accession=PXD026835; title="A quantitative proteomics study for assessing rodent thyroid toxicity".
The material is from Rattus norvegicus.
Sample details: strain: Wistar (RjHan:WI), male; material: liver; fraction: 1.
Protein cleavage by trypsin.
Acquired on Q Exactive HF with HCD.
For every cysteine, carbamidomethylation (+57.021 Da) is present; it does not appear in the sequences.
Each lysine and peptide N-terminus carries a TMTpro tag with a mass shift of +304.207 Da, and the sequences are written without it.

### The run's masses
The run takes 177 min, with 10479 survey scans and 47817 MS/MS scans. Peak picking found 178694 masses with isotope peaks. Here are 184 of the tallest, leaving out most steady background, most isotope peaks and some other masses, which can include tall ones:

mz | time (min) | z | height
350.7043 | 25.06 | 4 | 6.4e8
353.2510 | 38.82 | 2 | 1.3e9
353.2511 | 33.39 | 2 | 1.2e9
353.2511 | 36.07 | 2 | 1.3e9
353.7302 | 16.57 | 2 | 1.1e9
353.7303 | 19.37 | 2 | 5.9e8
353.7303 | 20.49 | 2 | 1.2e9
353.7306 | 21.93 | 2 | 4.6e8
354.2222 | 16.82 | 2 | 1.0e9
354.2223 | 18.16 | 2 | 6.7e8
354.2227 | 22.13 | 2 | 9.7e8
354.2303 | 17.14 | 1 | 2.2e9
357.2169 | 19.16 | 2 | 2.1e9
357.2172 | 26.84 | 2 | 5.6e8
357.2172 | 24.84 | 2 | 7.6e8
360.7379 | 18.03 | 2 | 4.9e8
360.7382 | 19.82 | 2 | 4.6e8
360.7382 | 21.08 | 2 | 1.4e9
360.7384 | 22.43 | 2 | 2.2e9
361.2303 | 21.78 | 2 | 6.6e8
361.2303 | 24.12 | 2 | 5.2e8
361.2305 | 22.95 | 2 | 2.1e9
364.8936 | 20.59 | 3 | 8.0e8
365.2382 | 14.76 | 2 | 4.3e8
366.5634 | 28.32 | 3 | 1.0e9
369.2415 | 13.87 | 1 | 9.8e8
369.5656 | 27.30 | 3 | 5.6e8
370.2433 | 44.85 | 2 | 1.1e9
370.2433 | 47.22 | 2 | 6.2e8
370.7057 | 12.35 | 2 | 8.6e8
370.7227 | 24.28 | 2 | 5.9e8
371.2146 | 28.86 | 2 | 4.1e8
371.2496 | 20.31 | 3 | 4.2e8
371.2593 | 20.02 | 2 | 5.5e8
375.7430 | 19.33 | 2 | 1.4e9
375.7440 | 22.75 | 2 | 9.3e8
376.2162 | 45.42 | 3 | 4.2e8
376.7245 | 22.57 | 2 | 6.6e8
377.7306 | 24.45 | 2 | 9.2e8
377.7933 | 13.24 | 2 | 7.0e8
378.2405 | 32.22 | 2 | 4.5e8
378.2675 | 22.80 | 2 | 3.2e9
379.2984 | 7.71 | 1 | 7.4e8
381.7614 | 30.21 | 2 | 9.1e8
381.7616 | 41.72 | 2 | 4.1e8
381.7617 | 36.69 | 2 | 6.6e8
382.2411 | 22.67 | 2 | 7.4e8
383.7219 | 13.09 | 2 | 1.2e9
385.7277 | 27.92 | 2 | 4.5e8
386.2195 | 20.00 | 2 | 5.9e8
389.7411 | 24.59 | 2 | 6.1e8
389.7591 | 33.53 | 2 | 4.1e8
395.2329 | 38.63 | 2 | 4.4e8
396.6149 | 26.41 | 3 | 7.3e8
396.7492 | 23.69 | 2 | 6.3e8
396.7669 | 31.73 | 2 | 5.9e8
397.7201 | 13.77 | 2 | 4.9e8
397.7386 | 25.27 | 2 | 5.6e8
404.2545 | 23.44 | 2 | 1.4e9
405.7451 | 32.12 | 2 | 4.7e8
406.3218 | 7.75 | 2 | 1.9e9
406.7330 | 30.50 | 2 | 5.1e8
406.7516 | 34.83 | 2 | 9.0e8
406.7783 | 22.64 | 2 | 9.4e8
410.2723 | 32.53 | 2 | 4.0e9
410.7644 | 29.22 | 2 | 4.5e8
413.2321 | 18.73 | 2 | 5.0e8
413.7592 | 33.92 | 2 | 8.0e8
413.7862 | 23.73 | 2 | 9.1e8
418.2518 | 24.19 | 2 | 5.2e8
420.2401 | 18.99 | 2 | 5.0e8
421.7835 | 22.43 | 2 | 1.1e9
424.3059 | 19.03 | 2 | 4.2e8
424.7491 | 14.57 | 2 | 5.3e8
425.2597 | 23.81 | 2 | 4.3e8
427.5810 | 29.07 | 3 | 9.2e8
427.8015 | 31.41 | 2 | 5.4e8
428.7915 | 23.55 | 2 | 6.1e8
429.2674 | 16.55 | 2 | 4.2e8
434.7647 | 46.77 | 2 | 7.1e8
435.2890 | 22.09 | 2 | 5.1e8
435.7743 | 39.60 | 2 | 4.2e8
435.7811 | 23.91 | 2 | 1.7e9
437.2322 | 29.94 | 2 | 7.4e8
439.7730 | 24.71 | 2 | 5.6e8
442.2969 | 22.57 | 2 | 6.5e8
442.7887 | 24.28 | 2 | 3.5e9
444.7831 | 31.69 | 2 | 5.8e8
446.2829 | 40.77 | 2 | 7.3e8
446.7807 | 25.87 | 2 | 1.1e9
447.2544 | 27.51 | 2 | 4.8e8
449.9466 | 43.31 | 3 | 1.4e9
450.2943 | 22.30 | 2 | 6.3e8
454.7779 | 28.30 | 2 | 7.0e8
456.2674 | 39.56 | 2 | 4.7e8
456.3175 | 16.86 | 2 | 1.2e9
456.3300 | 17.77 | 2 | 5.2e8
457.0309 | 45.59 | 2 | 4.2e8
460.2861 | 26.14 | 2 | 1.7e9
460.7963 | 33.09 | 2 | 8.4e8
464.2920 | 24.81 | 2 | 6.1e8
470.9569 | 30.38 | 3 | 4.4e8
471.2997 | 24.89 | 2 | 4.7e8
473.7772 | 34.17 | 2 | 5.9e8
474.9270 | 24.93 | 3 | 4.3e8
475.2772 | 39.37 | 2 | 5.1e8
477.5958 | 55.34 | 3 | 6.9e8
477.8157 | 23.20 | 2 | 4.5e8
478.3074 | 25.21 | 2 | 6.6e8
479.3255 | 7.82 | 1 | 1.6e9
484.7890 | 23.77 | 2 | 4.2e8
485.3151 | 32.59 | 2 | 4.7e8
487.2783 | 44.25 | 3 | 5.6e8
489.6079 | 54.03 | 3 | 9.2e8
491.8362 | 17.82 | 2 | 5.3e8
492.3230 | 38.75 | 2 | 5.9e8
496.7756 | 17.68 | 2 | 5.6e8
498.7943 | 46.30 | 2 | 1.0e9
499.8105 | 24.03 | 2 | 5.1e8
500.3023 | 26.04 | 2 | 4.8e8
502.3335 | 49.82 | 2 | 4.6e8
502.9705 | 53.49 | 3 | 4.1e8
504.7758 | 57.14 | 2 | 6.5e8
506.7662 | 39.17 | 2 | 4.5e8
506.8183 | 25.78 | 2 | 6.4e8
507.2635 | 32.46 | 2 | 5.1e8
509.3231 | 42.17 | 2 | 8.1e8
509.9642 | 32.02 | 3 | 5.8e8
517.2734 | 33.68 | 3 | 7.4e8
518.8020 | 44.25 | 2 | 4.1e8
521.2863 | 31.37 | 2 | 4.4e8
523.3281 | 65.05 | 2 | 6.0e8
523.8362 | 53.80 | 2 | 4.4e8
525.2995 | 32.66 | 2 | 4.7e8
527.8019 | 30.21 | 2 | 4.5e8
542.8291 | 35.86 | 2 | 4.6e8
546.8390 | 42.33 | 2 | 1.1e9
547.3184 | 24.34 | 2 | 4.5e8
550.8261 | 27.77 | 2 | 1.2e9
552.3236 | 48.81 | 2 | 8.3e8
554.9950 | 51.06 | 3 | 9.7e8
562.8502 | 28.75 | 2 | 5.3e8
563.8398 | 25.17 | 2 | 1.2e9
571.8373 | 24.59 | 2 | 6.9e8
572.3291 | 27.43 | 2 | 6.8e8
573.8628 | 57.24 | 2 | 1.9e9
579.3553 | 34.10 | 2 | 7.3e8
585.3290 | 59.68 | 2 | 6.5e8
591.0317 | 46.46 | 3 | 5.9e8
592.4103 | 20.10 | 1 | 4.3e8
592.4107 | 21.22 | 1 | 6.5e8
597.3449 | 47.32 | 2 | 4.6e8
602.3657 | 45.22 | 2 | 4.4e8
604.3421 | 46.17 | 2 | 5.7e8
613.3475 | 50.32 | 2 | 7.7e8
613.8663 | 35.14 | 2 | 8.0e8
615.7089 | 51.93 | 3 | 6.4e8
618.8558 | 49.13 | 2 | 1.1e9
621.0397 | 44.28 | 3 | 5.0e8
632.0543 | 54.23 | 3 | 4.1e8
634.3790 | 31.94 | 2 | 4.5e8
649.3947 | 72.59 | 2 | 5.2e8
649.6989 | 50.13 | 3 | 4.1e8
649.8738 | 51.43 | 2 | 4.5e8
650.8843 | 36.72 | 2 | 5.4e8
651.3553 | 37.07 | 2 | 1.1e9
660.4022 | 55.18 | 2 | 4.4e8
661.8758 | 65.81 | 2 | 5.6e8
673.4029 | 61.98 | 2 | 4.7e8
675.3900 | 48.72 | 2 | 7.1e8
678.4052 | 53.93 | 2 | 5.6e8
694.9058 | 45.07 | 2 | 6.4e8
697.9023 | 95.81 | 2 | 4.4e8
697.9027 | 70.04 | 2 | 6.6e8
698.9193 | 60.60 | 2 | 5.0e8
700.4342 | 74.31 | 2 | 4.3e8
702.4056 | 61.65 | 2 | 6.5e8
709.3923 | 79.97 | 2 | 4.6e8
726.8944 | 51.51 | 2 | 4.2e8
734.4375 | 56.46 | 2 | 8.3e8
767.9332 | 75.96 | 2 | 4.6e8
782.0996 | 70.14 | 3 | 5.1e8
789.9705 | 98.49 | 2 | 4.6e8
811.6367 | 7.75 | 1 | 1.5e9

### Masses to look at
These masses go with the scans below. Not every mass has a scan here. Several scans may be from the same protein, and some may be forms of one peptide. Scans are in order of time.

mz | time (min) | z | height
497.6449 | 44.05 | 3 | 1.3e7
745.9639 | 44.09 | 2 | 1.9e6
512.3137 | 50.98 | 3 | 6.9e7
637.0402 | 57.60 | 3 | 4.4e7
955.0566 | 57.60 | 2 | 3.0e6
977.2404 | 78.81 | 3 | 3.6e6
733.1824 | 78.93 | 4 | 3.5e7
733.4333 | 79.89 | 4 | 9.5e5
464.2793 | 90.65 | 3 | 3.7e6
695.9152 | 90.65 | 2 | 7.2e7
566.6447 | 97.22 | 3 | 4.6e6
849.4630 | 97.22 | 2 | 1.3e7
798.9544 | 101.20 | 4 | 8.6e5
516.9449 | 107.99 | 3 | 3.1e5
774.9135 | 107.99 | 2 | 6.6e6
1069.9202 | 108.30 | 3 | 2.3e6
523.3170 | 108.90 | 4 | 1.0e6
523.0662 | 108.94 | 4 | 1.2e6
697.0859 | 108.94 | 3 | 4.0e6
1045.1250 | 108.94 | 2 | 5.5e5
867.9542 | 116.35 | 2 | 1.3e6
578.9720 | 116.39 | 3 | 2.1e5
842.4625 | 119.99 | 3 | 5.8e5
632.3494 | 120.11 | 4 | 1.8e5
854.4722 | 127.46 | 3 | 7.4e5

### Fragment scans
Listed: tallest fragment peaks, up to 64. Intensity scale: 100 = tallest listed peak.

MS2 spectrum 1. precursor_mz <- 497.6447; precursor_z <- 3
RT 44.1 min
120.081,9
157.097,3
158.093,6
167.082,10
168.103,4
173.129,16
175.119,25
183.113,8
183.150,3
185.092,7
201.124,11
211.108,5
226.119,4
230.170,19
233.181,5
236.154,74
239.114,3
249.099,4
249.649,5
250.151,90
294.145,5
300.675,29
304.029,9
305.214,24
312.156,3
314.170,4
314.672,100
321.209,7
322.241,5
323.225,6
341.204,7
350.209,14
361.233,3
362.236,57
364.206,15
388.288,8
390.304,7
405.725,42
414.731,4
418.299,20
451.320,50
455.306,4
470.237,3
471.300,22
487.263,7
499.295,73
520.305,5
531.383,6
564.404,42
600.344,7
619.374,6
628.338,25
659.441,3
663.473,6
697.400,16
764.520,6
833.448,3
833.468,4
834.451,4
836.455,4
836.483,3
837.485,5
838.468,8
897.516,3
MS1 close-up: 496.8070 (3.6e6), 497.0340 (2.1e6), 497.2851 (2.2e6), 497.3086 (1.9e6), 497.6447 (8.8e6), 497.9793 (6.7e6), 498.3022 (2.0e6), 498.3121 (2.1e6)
Marked peaks:
y1 451.320
y2 564.404
y3 663.473
y4 764.520
b1 362.236
b2 499.295
b2++ 250.151
b3 628.338
b3++ 314.672
b4++ 364.206
b5++ 414.731
b5-H2O++ 405.725
a2 471.300
a3 600.344
int. VT-CO 173.129
int. VT-H2O 183.113
int. VT 201.124
intact tag 305.214
Possible sequences:
- GHEVTVLK: very high
Protein: UDP-glucuronosyltransferase 2B17 (Ugt2b17, P08542) (or a close relative)

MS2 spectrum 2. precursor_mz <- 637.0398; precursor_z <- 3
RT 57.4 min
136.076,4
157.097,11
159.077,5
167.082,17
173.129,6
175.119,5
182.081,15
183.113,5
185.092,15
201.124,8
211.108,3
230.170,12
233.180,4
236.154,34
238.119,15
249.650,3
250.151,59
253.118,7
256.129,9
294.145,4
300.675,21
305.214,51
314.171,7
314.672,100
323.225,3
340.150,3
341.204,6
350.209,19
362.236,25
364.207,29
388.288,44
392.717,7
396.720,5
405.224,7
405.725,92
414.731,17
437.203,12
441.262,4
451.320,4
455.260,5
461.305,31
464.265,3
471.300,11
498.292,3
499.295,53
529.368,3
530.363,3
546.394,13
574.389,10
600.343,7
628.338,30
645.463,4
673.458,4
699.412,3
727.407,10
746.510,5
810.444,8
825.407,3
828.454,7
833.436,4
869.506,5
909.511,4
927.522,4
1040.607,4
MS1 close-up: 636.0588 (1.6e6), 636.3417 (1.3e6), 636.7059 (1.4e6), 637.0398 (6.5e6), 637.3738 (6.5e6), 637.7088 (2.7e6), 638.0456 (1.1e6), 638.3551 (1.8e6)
Against scan 1, the neutral mass is about 418.19 Da heavier. Shared peaks include that scan's b1, b2, b2++, b3, b3++, b4++ and b5++. Shifted by that mass: scan 1's y1 to 869.506 (y5 here).
Marked peaks:
y1 182.081
y2 253.118
y3 340.150
y4 437.203
y5 869.506
b1 362.236
b2 499.295
b2++ 250.151
b3 628.338
b3++ 314.672
b4 727.407
b4++ 364.207
b5 828.454
b5++ 414.731
b6 927.522
b6++ 464.265
b7 1040.607
b5-H2O 810.444
b5-H2O++ 405.725
b6-H2O 909.511
b6-H2O++ 455.260
a2 471.300
a3 600.343
a4 699.412
int. PS-CO 157.097
int. SA 159.077
int. PS-H2O 167.082
int. VT-CO 173.129
int. VT-H2O 183.113
int. PS 185.092
int. VT 201.124
int. PSA-H2O 238.119
int. PSA 256.129
int. KP 530.363
int. LK 546.394
int. VLK 645.463
int. TVLK 746.510
immonium Y 136.076
intact tag 305.214
Possible sequences:
- GHEVTVLKPSAY: very high
Protein: UDP-glucuronosyltransferase 2B17 (Ugt2b17, P08542) (or a close relative)

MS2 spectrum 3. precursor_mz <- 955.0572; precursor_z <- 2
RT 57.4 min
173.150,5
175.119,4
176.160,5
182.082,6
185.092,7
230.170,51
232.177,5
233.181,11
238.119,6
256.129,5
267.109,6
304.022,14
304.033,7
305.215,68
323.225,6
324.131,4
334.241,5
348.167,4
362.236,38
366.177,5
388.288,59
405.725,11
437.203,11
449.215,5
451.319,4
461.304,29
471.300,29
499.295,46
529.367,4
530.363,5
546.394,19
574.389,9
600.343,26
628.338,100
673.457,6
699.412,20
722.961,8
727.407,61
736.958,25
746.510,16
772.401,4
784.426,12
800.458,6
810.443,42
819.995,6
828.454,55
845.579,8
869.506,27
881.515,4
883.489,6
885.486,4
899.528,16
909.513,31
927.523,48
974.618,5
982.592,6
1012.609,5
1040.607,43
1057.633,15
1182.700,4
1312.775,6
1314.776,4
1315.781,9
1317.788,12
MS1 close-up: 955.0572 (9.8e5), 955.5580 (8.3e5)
Same neutral mass as scan 2, at another charge and at about the same time. Shared peaks include scan 2's b3, b4, b5, b6, b7, y1, y4 and y5.
Marked peaks:
y1 182.082
y4 437.203
y5 869.506
y6 982.592
y8 1182.700
b1 362.236
b2 499.295
b3 628.338
b4 727.407
b5 828.454
b6 927.523
b7 1040.607
b8++ 736.958
b5-H2O 810.443
b6-H2O 909.513
b10-H2O++ 819.995
a1 334.241
a2 471.300
a3 600.343
a4 699.412
a5 800.458
a6 899.528
a7 1012.609
int. PS 185.092
int. PSA-H2O 238.119
int. PSA 256.129
int. HE 267.109
int. HEV-H2O 348.167
int. HEV 366.177
int. KP 530.363
int. LK 546.394
int. TVLK 746.510
intact tag 305.215
Possible sequences:
- GHEVTVLKPSAY: very high
Protein: UDP-glucuronosyltransferase 2B17 (Ugt2b17, P08542) (or a close relative)

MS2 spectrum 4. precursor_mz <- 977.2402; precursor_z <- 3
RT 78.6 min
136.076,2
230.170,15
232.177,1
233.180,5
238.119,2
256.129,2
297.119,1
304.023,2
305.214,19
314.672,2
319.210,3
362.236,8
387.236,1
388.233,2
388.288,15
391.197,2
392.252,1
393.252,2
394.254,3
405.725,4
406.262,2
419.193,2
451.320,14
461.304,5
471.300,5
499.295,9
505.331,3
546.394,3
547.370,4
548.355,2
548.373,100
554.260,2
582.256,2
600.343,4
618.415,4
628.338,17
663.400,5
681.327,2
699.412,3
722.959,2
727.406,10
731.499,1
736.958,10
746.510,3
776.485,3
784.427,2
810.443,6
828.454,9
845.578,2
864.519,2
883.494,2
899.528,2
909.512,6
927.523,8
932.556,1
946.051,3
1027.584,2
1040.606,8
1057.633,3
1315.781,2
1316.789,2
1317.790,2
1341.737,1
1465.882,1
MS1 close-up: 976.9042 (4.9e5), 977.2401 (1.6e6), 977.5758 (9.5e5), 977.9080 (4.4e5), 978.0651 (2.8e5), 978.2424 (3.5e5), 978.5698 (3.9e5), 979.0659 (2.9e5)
Marked peaks:
y1 451.320
y2 548.373
y3 663.400
y4 776.485
b1 362.236
b2 499.295
b3 628.338
b3++ 314.672
b4 727.406
b5 828.454
b6 927.523
b7 1040.606
b8++ 736.958
b11++ 864.519
b12++ 946.051
b13++ 1027.584
y9-H2O 1341.737
b5-H2O 810.443
b5-H2O++ 405.725
b6-H2O 909.512
a2 471.300
a3 600.343
a4 699.412
a6 899.528
int. PSA-H2O 238.119
int. PSA 256.129
int. PSAY 419.193
int. LK 546.394
int. PSAYY 582.256
int. PSAYYV 681.327
int. TVLK 746.510
immonium Y 136.076
intact tag 305.214
Possible sequences:
- GHEVTVLKPSAYYVLDPK picked at isotope +1: very high
Protein: UDP-glucuronosyltransferase 2B17 (Ugt2b17, P08542) (or a close relative)

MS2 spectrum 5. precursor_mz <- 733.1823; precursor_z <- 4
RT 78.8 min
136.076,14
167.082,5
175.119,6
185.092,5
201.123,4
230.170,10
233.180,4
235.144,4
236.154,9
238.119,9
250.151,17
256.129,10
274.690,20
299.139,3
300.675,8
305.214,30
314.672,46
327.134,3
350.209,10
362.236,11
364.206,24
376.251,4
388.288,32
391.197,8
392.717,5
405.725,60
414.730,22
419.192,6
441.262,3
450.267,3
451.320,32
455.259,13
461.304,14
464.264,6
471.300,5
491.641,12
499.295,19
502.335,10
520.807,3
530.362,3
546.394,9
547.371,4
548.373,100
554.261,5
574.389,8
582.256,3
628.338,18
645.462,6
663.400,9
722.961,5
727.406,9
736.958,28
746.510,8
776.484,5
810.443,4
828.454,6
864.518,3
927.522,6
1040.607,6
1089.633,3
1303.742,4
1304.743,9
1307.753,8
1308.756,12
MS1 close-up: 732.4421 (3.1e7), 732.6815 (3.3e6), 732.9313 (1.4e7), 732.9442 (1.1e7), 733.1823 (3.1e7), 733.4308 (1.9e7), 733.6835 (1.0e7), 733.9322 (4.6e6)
Marked peaks:
y1 451.320
y2 548.373
y2++ 274.690
y3 663.400
y4 776.484
b1 362.236
b2 499.295
b2++ 250.151
b3 628.338
b3++ 314.672
b4 727.406
b4++ 364.206
b5 828.454
b5++ 414.730
b6 927.522
b6++ 464.264
b7 1040.607
b7++ 520.807
b8++ 736.958
b8+++ 491.641
b11++ 864.518
y2-H2O 530.362
b5-H2O 810.443
b5-H2O++ 405.725
b6-H2O++ 455.259
a2 471.300
int. PS-H2O 167.082
int. PS 185.092
int. VT 201.123
int. PSA-H2O 238.119
int. PSA 256.129
int. YY-CO 299.139
int. YY 327.134
int. PSAY 419.192
int. LK 546.394
int. PSAYY 582.256
int. VLK 645.462
int. TVLK 746.510
immonium Y 136.076
intact tag 305.214
Possible sequences:
- GHEVTVLKPSAYYVLDPK picked at isotope +1: very high
Protein: UDP-glucuronosyltransferase 2B17 (Ugt2b17, P08542) (or a close relative)

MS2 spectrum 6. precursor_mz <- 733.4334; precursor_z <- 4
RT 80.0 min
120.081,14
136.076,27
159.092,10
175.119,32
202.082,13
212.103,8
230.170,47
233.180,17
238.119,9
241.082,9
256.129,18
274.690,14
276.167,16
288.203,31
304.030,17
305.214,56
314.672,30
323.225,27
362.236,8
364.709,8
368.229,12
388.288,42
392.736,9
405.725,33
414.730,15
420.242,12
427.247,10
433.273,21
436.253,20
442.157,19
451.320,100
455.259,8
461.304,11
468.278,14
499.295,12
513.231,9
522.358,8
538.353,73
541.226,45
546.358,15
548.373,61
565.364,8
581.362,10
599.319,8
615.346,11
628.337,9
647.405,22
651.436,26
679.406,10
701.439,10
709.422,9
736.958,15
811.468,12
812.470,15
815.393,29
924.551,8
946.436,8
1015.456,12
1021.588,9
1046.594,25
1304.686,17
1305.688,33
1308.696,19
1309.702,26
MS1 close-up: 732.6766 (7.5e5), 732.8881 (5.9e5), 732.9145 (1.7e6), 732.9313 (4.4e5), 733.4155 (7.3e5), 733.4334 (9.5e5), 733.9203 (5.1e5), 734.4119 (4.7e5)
Marked peaks:
y1 451.320
y2 548.373
y2++ 274.690
b1 362.236
b2 499.295
b3 628.337
b3++ 314.672
b5++ 414.730
b8++ 736.958
y6-NH3 1021.588
b5-H2O++ 405.725
b6-H2O++ 455.259
int. PSA-H2O 238.119
int. PSA 256.129
immonium Y 136.076
intact tag 305.214
Possible sequences:
- GHEVTVLKPSAYYVLDPK picked at isotope +2: high
Protein: UDP-glucuronosyltransferase 2B17 (Ugt2b17, P08542) (or a close relative)

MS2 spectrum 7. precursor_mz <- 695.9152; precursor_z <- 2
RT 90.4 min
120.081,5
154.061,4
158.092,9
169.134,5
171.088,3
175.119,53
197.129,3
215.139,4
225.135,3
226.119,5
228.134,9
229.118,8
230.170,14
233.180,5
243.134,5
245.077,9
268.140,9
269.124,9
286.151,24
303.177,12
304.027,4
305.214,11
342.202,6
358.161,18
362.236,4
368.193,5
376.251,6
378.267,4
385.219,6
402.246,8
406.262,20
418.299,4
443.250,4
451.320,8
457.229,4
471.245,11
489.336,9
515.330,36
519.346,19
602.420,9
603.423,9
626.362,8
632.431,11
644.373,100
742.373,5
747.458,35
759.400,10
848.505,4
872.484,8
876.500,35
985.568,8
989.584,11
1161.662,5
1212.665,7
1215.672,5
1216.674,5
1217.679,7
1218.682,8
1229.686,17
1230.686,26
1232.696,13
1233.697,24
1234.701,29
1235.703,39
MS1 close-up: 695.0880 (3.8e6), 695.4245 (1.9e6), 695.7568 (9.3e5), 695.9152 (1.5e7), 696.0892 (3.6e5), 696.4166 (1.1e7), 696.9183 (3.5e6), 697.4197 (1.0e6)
Marked peaks:
y1 175.119
y2 303.177
y3 402.246
y4 515.330
y5 644.373
y6 759.400
y7 872.484
y8 985.568
b1 406.262
b2 519.346
b3 632.431
b4 747.458
b5 876.500
b6 989.584
y1-NH3 158.092
y2-NH3 286.151
y3-NH3 385.219
y5-H2O 626.362
y6-NH3 742.373
a1 378.267
a5 848.505
int. EL-CO 215.139
int. VQ 228.134
int. LD 229.118
int. EL 243.134
int. DE 245.077
int. ILD 342.202
int. LDE 358.161
int. DELV 457.229
int. ILDE 471.245
intact tag 305.214
Possible sequences:
- TILDELVQR: very high
Protein: UDP-glucuronosyltransferase 2B17 (Ugt2b17, P08542) (or a close relative)

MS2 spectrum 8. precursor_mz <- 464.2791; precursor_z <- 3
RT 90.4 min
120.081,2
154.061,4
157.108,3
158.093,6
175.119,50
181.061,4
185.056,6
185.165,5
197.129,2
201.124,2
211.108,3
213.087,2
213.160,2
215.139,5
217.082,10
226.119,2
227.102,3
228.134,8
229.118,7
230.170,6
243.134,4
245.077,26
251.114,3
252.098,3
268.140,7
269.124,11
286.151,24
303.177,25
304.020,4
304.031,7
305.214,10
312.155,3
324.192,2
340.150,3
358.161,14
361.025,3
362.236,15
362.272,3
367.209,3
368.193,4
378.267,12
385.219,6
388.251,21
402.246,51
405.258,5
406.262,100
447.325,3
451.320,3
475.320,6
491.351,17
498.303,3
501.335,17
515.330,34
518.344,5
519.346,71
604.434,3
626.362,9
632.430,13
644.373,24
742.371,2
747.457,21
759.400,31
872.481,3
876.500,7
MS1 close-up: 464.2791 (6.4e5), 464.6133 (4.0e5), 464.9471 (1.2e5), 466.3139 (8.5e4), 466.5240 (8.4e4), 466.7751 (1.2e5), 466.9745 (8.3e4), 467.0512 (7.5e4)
Same neutral mass as scan 7, at another charge and at about the same time. Shared peaks include that scan's b5, y1, y2, y3, y4, y5, y6 and y7.
Marked peaks:
y1 175.119
y2 303.177
y3 402.246
y4 515.330
y5 644.373
y6 759.400
y7 872.481
b1 406.262
b2 519.346
b3 632.430
b4 747.457
b5 876.500
y1-H2O 157.108
y1-NH3 158.093
y2-NH3 286.151
y3-NH3 385.219
y4-NH3 498.303
y5-H2O 626.362
y6-NH3 742.371
b2-H2O 501.335
a1 378.267
a2 491.351
a3 604.434
int. LV-CO 185.165
int. LD-CO 201.124
int. LV 213.160
int. EL-CO 215.139
int. DE-CO 217.082
int. VQ 228.134
int. LD 229.118
int. EL 243.134
int. DE 245.077
int. LDE-H2O 340.150
int. LDE 358.161
intact tag 305.214
Possible sequences:
- TILDELVQR: very high
Protein: UDP-glucuronosyltransferase 2B17 (Ugt2b17, P08542) (or a close relative)

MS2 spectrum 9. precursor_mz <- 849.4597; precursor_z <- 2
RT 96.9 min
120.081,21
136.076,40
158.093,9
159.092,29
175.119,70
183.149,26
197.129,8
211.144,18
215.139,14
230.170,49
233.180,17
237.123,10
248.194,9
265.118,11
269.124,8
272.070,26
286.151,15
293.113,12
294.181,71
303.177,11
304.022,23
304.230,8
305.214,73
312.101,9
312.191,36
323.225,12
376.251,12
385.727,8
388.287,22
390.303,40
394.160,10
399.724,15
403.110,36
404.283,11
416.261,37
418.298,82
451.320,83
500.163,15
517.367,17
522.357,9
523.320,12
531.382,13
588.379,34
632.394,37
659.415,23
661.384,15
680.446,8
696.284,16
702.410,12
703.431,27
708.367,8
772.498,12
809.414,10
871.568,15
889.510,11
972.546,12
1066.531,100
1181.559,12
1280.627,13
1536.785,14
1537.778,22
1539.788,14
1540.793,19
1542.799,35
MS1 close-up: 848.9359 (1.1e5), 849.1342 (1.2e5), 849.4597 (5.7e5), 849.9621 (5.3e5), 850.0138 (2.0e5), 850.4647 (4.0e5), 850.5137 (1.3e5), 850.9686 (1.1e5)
Marked peaks:
y1 175.119
y2 303.177
y3 416.261
y5 708.367
y6 809.414
y8 1066.531
y9 1181.559
y10 1280.627
b1 418.298
b2 517.367
b3 632.394
b4 703.431
b5 889.510
y1-NH3 158.093
y2-NH3 286.151
b6-H2O 972.546
a1 390.303
int. TYE 394.160
immonium Y 136.076
immonium W 159.092
intact tag 305.214
Possible sequences:
- LVDAWTYELQR: very high
Protein: a variant or close relative of UDP-glucuronosyltransferase 2B17 (Ugt2b17, P08542)

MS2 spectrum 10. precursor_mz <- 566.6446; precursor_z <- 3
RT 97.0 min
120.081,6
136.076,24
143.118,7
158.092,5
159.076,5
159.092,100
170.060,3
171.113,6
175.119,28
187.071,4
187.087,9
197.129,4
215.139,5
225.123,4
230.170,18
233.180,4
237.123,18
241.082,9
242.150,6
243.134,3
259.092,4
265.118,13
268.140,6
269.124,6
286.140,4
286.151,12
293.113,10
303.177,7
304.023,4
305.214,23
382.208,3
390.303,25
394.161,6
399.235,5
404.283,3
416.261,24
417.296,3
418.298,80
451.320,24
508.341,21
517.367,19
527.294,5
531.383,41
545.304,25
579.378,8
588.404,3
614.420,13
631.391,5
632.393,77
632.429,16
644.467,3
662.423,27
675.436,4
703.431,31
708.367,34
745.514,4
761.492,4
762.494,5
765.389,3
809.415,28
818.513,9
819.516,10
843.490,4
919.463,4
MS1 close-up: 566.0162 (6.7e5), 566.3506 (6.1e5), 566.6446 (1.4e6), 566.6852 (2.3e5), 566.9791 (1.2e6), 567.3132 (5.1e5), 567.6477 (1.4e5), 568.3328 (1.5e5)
Same neutral mass as scan 9, at another charge and at about the same time. Shared peaks include that scan's b2, b3, b4, y1, y2, y3, y5 and y6.
Marked peaks:
y1 175.119
y2 303.177
y3 416.261
y4 545.304
y5 708.367
y6 809.415
b1 418.298
b2 517.367
b3 632.393
b4 703.431
y1-NH3 158.092
y2-NH3 286.151
y3-NH3 399.235
y4-H2O 527.294
a1 390.303
a4 675.436
int. DA-CO 159.076
int. DA 187.071
int. EL-CO 215.139
int. EL-H2O 225.123
int. TY-CO 237.123
int. LQ 242.150
int. EL 243.134
int. TY 265.118
int. VDA 286.140
int. YE 293.113
int. TYE 394.161
immonium Y 136.076
immonium W 159.092
intact tag 305.214
Possible sequences:
- LVDAWTYELQR: very high
Protein: a variant or close relative of UDP-glucuronosyltransferase 2B17 (Ugt2b17, P08542)

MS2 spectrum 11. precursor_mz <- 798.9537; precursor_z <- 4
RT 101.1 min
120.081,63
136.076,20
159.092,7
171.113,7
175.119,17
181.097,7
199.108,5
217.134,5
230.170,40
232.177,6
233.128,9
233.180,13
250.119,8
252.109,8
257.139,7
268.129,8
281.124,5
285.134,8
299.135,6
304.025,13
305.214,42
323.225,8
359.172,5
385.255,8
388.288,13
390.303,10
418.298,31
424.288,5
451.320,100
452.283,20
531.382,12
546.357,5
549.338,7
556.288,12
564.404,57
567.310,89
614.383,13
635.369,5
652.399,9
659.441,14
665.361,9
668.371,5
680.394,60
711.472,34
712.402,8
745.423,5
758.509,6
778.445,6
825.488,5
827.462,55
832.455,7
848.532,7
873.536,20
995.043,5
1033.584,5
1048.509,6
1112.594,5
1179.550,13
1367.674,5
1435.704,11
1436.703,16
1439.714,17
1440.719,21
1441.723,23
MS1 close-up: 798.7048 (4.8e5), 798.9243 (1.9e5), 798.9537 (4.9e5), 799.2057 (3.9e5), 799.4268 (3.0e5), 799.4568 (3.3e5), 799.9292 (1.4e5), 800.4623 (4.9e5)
Marked peaks:
y1 451.320
y2 564.404
y3 711.472
y4 848.532
b1 452.283
b12++ 995.043
a1 424.288
int. SKD 635.369
immonium F 120.081
intact tag 305.214
Possible sequences:
- FELFPTSVSKDELQNHFIK picked at isotope +1: high
Protein: a variant or close relative of UDP-glucuronosyltransferase 2B17 (Ugt2b17, P08542)

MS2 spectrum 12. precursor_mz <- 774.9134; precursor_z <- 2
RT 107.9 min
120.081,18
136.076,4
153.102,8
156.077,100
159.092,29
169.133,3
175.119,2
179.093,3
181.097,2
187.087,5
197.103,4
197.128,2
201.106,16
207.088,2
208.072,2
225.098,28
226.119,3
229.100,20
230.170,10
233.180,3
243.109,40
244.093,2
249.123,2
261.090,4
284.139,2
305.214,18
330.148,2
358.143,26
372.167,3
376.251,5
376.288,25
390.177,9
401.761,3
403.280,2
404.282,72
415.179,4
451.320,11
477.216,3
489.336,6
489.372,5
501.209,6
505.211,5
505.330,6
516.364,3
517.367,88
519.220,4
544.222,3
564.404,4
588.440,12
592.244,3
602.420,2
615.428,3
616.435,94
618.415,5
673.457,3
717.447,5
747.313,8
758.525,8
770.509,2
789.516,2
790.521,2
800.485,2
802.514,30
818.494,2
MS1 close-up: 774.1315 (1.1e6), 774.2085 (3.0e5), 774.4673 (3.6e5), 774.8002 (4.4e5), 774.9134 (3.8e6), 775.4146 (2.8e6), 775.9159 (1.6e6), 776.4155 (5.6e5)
Marked peaks:
y1 156.077
y2 243.109
y3 390.177
y4 519.220
y6 747.313
b1 404.282
b2 517.367
b3 616.435
b4 802.514
y2-H2O 225.098
y3-H2O 372.167
y4-H2O 501.209
a1 376.288
a2 489.372
a3 588.440
int. PM-CO 201.106
int. PM 229.100
int. ME 261.090
int. WP 284.139
int. PME 358.143
int. WPM 415.179
int. PMEF 505.211
int. WPME 544.222
int. PMEFS 592.244
immonium F 120.081
immonium W 159.092
intact tag 305.214
Possible sequences:
- VLVWPMEFSH: very high
Protein: UDP-glucuronosyltransferase 2B17 (Ugt2b17, P08542) (or a close relative)

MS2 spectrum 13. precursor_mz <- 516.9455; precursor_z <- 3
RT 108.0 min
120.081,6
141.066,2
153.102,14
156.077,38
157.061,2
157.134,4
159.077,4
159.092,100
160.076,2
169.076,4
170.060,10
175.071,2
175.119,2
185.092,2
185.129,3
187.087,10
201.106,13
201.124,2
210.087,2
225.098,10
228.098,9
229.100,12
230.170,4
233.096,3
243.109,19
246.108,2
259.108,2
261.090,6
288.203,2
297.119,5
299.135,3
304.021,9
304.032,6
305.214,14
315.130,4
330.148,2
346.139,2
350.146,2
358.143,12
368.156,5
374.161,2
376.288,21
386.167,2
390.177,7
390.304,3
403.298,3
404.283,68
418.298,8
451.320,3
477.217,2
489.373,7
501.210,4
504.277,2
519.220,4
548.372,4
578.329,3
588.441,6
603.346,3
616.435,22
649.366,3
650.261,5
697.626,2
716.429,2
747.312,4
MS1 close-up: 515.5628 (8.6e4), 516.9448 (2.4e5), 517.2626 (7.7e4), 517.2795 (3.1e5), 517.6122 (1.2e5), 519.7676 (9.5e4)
Same neutral mass as scan 12, at another charge and at about the same time. Recurring here: that scan's b1, b3, y1, y2, y3, y4 and y6.
Marked peaks:
y1 156.077
y2 243.109
y3 390.177
y4 519.220
y5 650.261
y6 747.312
y6++ 374.161
b1 404.283
b3 616.435
y2-H2O 225.098
y4-H2O 501.210
a1 376.288
a2 489.373
a3 588.441
int. PM-CO 201.106
int. PM 229.100
int. ME-CO 233.096
int. ME 261.090
int. PME 358.143
immonium F 120.081
immonium W 159.092
intact tag 305.214
Possible sequences:
- VLVWPMEFSH: very high
Protein: UDP-glucuronosyltransferase 2B17 (Ugt2b17, P08542) (or a close relative)

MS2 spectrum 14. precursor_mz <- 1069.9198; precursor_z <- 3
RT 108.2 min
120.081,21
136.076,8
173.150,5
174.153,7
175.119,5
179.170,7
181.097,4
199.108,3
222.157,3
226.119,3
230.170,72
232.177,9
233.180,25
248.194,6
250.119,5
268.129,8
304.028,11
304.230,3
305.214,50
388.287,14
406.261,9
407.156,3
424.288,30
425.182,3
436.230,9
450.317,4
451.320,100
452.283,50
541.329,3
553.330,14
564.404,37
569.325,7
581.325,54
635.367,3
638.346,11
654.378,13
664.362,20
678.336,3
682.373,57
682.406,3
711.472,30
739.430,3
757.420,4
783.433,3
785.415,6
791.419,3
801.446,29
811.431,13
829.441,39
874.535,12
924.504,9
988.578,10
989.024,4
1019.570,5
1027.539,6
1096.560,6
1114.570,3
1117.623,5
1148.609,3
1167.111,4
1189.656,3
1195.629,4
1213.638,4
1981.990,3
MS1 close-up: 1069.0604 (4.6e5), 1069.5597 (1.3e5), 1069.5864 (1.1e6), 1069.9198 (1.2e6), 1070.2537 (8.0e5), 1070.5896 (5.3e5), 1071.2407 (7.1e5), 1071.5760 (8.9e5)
Marked peaks:
y1 451.320
y2 564.404
y3 711.472
y4 874.535
y5 988.578
y6 1117.623
y15++ 1189.656
b1 452.283
b2 581.325
b3 682.373
b4 829.441
b6 1027.539
b7 1114.570
b8 1213.638
b11++ 924.504
b12++ 989.024
b15++ 1167.111
b3-H2O 664.362
b4-H2O 811.431
b7-H2O 1096.560
b8-H2O 1195.629
a1 424.288
a2 553.330
a3 654.378
a4 801.446
int. PT-H2O 181.097
int. PT 199.108
int. ENY 407.156
int. NYF 425.182
int. SKD 635.367
immonium F 120.081
immonium Y 136.076
intact tag 305.214
Possible sequences:
- FETFPTSVSKDELENYFIK picked at isotope +1: very high
Protein: UDP-glucuronosyltransferase 2B17 (Ugt2b17, P08542)

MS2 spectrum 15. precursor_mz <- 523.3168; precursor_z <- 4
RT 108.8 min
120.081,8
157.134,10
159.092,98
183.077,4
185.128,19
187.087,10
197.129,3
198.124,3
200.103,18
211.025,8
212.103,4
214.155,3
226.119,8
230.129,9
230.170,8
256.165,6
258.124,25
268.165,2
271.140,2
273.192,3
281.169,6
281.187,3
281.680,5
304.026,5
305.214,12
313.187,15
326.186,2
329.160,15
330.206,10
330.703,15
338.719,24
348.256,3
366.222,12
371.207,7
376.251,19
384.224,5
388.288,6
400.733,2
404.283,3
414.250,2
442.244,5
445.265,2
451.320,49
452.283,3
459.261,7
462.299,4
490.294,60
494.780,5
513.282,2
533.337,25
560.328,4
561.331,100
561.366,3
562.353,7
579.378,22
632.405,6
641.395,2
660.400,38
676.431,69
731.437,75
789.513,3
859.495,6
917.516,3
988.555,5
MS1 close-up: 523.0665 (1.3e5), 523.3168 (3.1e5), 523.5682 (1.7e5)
Marked peaks:
y1 451.320
y2 579.378
y3 676.431
y3++ 338.719
y4 789.513
b1 376.251
b2 490.294
b3 561.331
b4 660.400
b5 731.437
b6 917.516
b7 988.555
y2-H2O 561.366
y2-NH3 562.353
y2-NH3++ 281.680
y3-NH3++ 330.206
a1 348.256
a2 462.299
a3 533.337
a4 632.405
int. AL-CO 157.134
int. AL 185.128
int. PQ-CO 198.124
int. AQ 200.103
int. PQ 226.119
int. AW-CO 230.129
int. ALA 256.165
int. AW 258.124
int. LAQ 313.187
int. AWA 329.160
int. WAL 371.207
int. ALAQ 384.224
int. AWAL 442.244
immonium W 159.092
intact tag 305.214
Possible sequences:
- ANAVAWALAQIPQK picked at isotope +1: very high
Protein: a variant or close relative of UDP-glucuronosyltransferase 2B17 (Ugt2b17, P08542)

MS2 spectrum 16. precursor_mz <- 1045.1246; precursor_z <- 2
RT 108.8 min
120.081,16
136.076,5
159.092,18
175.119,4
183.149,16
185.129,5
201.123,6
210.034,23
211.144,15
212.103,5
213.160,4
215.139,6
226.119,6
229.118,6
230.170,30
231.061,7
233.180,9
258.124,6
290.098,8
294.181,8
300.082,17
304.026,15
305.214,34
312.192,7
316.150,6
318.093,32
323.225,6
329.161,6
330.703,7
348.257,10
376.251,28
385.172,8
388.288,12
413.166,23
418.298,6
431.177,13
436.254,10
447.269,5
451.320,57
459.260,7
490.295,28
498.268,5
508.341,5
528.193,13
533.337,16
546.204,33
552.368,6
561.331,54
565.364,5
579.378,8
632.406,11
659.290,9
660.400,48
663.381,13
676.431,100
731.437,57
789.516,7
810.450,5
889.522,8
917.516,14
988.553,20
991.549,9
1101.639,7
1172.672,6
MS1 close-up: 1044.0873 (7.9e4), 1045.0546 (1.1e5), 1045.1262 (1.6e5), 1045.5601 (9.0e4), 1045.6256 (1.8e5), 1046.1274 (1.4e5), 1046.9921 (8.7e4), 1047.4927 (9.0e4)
Marked peaks:
y1 451.320
y2 579.378
y3 676.431
y4 789.516
b1 376.251
b2 490.295
b3 561.331
b4 660.400
b5 731.437
b6 917.516
b7 988.553
b8 1101.639
b9 1172.672
a1 348.257
a3 533.337
a4 632.406
a6 889.522
int. IP-CO 183.149
int. AL 185.129
int. IP 211.144
int. PQ 226.119
int. AW 258.124
int. AWA 329.161
immonium W 159.092
intact tag 305.214
Possible sequences:
- ANAVAWALAQIPQK: very high
Protein: a variant or close relative of UDP-glucuronosyltransferase 2B17 (Ugt2b17, P08542)

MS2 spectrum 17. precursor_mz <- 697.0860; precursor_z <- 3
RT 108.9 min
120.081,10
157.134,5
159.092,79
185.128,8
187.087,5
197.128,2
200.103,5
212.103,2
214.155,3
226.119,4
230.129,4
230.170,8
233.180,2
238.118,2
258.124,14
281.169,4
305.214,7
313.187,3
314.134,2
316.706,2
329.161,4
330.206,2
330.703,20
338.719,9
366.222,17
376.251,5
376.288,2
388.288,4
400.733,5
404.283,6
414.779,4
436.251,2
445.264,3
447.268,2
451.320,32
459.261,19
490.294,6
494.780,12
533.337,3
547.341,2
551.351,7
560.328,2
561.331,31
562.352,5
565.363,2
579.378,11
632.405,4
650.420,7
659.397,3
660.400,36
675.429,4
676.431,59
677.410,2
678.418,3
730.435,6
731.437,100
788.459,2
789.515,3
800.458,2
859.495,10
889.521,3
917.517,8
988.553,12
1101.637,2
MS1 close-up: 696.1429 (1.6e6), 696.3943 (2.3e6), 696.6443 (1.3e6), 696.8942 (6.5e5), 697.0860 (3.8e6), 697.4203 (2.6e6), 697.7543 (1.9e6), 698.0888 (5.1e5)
Same neutral mass as scan 16, in a different charge state and at about the same time. Shared peaks include that scan's b5, b6, b7, b8, y1, y2, y3 and y4.
Marked peaks:
y1 451.320
y2 579.378
y3 676.431
y3++ 338.719
y4 789.515
y7++ 551.351
b1 376.251
b2 490.294
b3 561.331
b4 660.400
b5 731.437
b6 917.517
b7 988.553
b8 1101.637
y2-NH3 562.352
y3-NH3++ 330.206
a3 533.337
a4 632.405
a6 889.521
int. AL-CO 157.134
int. AL 185.128
int. AQ 200.103
int. PQ 226.119
int. AW-CO 230.129
int. AW 258.124
int. LAQ 313.187
int. AWA 329.161
immonium W 159.092
intact tag 305.214
Possible sequences:
- ANAVAWALAQIPQK: very high
Protein: a variant or close relative of UDP-glucuronosyltransferase 2B17 (Ugt2b17, P08542)

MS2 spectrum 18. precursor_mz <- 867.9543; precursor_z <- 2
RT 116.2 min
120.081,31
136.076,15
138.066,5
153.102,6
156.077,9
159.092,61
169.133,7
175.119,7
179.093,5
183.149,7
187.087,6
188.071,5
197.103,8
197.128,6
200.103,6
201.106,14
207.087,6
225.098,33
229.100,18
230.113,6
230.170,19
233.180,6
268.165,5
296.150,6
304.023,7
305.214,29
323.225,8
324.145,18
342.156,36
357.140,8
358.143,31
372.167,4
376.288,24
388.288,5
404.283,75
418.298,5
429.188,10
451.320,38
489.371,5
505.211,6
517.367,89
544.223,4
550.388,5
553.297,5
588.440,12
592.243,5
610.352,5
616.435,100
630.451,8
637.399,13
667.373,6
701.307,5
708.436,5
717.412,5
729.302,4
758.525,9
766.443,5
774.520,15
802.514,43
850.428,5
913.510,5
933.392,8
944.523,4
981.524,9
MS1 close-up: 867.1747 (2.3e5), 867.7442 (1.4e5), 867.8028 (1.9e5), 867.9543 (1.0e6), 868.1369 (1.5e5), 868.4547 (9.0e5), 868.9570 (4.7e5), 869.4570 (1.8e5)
Relative to scan 13, this peptide measures about 186.08 Da heavier. The peaks in common include scan 13's b1 and b3. Shifted by that mass: scan 13's y1 to 342.156 (y2 here), y2 to 429.188 (y3 here), y6 to 933.392 (y7 here).
Marked peaks:
y2 342.156
y3 429.188
y7 933.392
b1 404.283
b2 517.367
b3 616.435
b4 802.514
y1-H2O 187.087
y2-H2O 324.145
a1 376.288
a2 489.371
a3 588.440
a4 774.520
int. SH-CO 197.103
int. PM-CO 201.106
int. SH-H2O 207.087
int. SH 225.098
int. PM 229.100
int. PME 358.143
int. FSH 372.167
int. PMEF 505.211
int. WPME 544.223
int. PMEFS 592.243
int. PMEFSH 729.302
immonium F 120.081
immonium W 159.092
intact tag 305.214
Possible sequences:
- VLVWPMEFSHW: very high
Protein: UDP-glucuronosyltransferase 2B17 (Ugt2b17, P08542) (or a close relative)

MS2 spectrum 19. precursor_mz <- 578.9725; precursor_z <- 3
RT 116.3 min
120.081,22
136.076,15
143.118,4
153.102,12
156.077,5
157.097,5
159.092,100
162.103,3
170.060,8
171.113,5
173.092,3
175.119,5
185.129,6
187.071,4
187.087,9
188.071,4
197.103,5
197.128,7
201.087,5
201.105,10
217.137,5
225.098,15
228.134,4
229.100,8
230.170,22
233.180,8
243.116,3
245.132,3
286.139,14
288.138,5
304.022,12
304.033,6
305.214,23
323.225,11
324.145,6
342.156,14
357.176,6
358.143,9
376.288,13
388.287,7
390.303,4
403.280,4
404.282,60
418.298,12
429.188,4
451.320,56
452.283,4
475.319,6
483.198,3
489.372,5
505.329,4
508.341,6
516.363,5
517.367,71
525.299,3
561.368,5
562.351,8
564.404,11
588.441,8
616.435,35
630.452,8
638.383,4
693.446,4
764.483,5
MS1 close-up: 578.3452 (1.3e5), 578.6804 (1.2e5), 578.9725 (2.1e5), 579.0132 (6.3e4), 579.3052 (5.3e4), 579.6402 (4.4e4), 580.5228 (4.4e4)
Same neutral mass as scan 18, in a different charge state and at about the same time. The peaks in common include scan 18's b1, b2, b3, y2 and y3.
Marked peaks:
y2 342.156
y3 429.188
b1 404.282
b2 517.367
b3 616.435
y1-H2O 187.087
y2-H2O 324.145
a1 376.288
a2 489.372
a3 588.441
int. SH-CO 197.103
int. PM-CO 201.105
int. SH 225.098
int. PM 229.100
int. PME 358.143
immonium F 120.081
immonium W 159.092
intact tag 305.214
Possible sequences:
- VLVWPMEFSHW: high
Protein: UDP-glucuronosyltransferase 2B17 (Ugt2b17, P08542) (or a close relative)

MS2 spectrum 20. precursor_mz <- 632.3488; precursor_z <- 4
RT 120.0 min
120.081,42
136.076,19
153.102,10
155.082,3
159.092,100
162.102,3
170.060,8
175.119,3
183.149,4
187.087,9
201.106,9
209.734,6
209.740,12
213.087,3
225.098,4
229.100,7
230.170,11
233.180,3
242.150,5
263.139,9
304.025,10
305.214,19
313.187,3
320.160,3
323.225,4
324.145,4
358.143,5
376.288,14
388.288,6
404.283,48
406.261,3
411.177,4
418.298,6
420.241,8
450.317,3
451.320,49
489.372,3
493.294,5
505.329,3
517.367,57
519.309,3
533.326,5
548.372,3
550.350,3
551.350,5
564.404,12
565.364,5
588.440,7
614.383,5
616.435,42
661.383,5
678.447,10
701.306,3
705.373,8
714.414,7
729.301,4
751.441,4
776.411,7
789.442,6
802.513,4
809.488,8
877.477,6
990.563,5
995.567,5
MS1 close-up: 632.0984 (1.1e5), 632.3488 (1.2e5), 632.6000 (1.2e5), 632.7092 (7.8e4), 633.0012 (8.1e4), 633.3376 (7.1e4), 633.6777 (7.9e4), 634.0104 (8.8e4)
Marked peaks:
y1 451.320
y2 564.404
y3 678.447
y4 809.488
y5 995.567
b1 404.283
b2 517.367
b3 616.435
b4 802.513
a1 376.288
a2 489.372
a3 588.440
int. PM-CO 201.106
int. SH 225.098
int. PM 229.100
int. HW 324.145
int. PME 358.143
int. SHW 411.177
int. PMEFSH 729.301
immonium F 120.081
immonium W 159.092
intact tag 305.214
Possible sequences:
- VLVWPMEFSHWMNIK picked at isotope +1: very high
Protein: UDP-glucuronosyltransferase 2B17 (Ugt2b17, P08542) (or a close relative)

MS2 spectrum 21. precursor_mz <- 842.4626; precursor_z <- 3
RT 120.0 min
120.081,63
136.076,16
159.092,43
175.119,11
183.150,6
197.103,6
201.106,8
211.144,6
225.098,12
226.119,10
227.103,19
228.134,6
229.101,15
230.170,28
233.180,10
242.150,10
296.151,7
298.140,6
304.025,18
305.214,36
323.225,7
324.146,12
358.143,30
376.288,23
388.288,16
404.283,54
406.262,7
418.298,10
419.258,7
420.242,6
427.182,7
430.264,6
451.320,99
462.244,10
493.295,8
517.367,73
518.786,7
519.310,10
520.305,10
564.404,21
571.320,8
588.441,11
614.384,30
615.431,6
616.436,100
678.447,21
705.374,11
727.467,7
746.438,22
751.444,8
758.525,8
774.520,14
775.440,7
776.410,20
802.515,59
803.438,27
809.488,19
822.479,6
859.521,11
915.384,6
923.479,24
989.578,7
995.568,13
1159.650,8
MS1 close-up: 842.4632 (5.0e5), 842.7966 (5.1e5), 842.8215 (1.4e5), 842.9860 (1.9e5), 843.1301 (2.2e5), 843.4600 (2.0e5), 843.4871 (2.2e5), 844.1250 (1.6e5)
Relative to scan 19, this peptide measures about 790.47 Da heavier. Shared peaks include scan 19's b1, b2 and b3.
Marked peaks:
y1 451.320
y2 564.404
y3 678.447
y4 809.488
y5 995.568
b1 404.283
b2 517.367
b3 616.436
b4 802.515
b7 1159.650
a1 376.288
a3 588.441
a4 774.520
int. SH-CO 197.103
int. PM-CO 201.106
int. SH 225.098
int. NI 228.134
int. PM 229.101
int. HW-CO 296.151
int. HW 324.146
int. PME 358.143
immonium F 120.081
immonium W 159.092
intact tag 305.214
Possible sequences:
- VLVWPMEFSHWMNIK: very high
Protein: UDP-glucuronosyltransferase 2B17 (Ugt2b17, P08542) (or a close relative)

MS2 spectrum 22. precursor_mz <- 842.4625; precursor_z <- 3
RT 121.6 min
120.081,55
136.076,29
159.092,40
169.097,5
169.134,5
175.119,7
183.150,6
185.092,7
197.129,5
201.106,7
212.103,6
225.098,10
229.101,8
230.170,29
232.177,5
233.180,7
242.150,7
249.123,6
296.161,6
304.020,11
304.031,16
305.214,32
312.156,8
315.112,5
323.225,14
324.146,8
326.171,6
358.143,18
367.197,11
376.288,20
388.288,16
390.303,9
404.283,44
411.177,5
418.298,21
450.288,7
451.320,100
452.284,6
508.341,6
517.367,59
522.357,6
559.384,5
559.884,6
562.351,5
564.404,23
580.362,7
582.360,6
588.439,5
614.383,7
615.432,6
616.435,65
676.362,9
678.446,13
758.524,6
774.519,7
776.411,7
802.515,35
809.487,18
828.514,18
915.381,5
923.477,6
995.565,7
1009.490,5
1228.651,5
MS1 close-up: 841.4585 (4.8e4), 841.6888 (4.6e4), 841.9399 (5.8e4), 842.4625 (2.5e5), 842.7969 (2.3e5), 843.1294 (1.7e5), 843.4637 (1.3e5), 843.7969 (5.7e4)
The same precursor as scan 21, but 2 min later. Recurring here: scan 21's b2, b3, b4, y1, y2, y3, y4 and y5.
Marked peaks:
y1 451.320
y2 564.404
y3 678.446
y4 809.487
y5 995.565
b1 404.283
b2 517.367
b3 616.435
b4 802.515
a1 376.288
a3 588.439
a4 774.519
int. PM-CO 201.106
int. SH 225.098
int. PM 229.101
int. HW 324.146
int. PME 358.143
int. SHW 411.177
immonium F 120.081
immonium W 159.092
intact tag 305.214
Possible sequences:
- VLVWPMEFSHWMNIK: very high
Protein: UDP-glucuronosyltransferase 2B17 (Ugt2b17, P08542) (or a close relative)

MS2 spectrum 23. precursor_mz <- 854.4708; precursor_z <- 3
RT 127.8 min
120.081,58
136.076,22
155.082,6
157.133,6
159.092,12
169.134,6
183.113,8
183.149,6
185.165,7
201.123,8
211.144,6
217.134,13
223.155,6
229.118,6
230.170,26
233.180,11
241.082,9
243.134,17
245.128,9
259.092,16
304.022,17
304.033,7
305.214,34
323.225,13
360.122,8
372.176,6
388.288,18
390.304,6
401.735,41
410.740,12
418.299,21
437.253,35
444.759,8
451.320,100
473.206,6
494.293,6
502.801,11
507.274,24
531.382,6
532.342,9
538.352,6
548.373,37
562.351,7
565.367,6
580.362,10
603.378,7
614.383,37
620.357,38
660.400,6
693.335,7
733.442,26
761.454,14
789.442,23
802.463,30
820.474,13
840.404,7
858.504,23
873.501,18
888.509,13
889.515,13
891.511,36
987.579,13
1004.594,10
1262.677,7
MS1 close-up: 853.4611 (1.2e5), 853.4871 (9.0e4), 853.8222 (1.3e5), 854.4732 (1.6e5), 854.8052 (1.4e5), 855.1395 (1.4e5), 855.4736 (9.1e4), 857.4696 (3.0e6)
Marked peaks:
y1 451.320
y2 614.383
y3 761.454
y4 858.504
b2 507.274
b3 620.357
b4 733.442
b5 820.474
b6 891.511
b7 1004.594
b9 1262.677
b5-H2O 802.463
b6-H2O 873.501
int. LS-H2O 183.113
int. LS 201.123
int. PF-CO 217.134
int. DL 229.118
int. EE-H2O 241.082
int. LE 243.134
int. PF 245.128
int. EE 259.092
int. LEE 372.176
immonium F 120.081
immonium Y 136.076
intact tag 305.214
Possible sequences:
- SDLLSALEEVIDNPFYK: very high
Protein: a variant or close relative of UDP-glucuronosyltransferase 2B17 (Ugt2b17, P08542)

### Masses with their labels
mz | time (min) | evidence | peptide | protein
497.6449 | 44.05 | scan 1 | GHEVTVLK | Ugt2b17 (or a close relative)
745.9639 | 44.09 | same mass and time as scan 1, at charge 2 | GHEVTVLK | Ugt2b17 (or a close relative)
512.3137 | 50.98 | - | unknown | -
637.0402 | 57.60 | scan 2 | GHEVTVLKPSAY | Ugt2b17 (or a close relative)
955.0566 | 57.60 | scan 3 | GHEVTVLKPSAY | Ugt2b17 (or a close relative)
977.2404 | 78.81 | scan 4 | GHEVTVLKPSAYYVLDPK picked at isotope +1 | Ugt2b17 (or a close relative)
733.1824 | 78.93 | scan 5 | GHEVTVLKPSAYYVLDPK picked at isotope +1 | Ugt2b17 (or a close relative)
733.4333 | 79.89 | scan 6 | GHEVTVLKPSAYYVLDPK picked at isotope +2 | Ugt2b17 (or a close relative)
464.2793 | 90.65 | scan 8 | TILDELVQR | Ugt2b17 (or a close relative)
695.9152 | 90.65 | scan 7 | TILDELVQR | Ugt2b17 (or a close relative)
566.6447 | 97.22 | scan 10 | LVDAWTYELQR | a variant or close relative of Ugt2b17
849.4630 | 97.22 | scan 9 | LVDAWTYELQR | a variant or close relative of Ugt2b17
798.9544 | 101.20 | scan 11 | FELFPTSVSKDELQNHFIK picked at isotope +1 | a variant or close relative of Ugt2b17
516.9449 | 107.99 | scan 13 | VLVWPMEFSH | Ugt2b17 (or a close relative)
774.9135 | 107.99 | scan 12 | VLVWPMEFSH | Ugt2b17 (or a close relative)
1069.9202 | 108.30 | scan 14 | FETFPTSVSKDELENYFIK picked at isotope +1 | Ugt2b17
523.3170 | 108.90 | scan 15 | ANAVAWALAQIPQK picked at isotope +1 | a variant or close relative of Ugt2b17
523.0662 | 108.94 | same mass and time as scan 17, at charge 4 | ANAVAWALAQIPQK | a variant or close relative of Ugt2b17
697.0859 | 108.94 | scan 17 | ANAVAWALAQIPQK | a variant or close relative of Ugt2b17
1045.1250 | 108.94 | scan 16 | ANAVAWALAQIPQK | a variant or close relative of Ugt2b17
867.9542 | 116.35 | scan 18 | VLVWPMEFSHW | Ugt2b17 (or a close relative)
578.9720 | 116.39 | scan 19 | VLVWPMEFSHW | Ugt2b17 (or a close relative)
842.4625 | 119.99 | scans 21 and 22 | VLVWPMEFSHWMNIK | Ugt2b17 (or a close relative)
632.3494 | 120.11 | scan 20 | VLVWPMEFSHWMNIK picked at isotope +1 | Ugt2b17 (or a close relative)
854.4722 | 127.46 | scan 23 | SDLLSALEEVIDNPFYK | a variant or close relative of Ugt2b17

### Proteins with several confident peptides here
- Scans 1, 2, 3, 4, 5, 6, 7, 8, 9, 10, 11, 12, 13, 14, 15, 16, 17, 18, 19, 20, 21, 22 and 23: 12 peptides of UDP-glucuronosyltransferase 2B17 (Ugt2b17, P08542) or of its close relatives.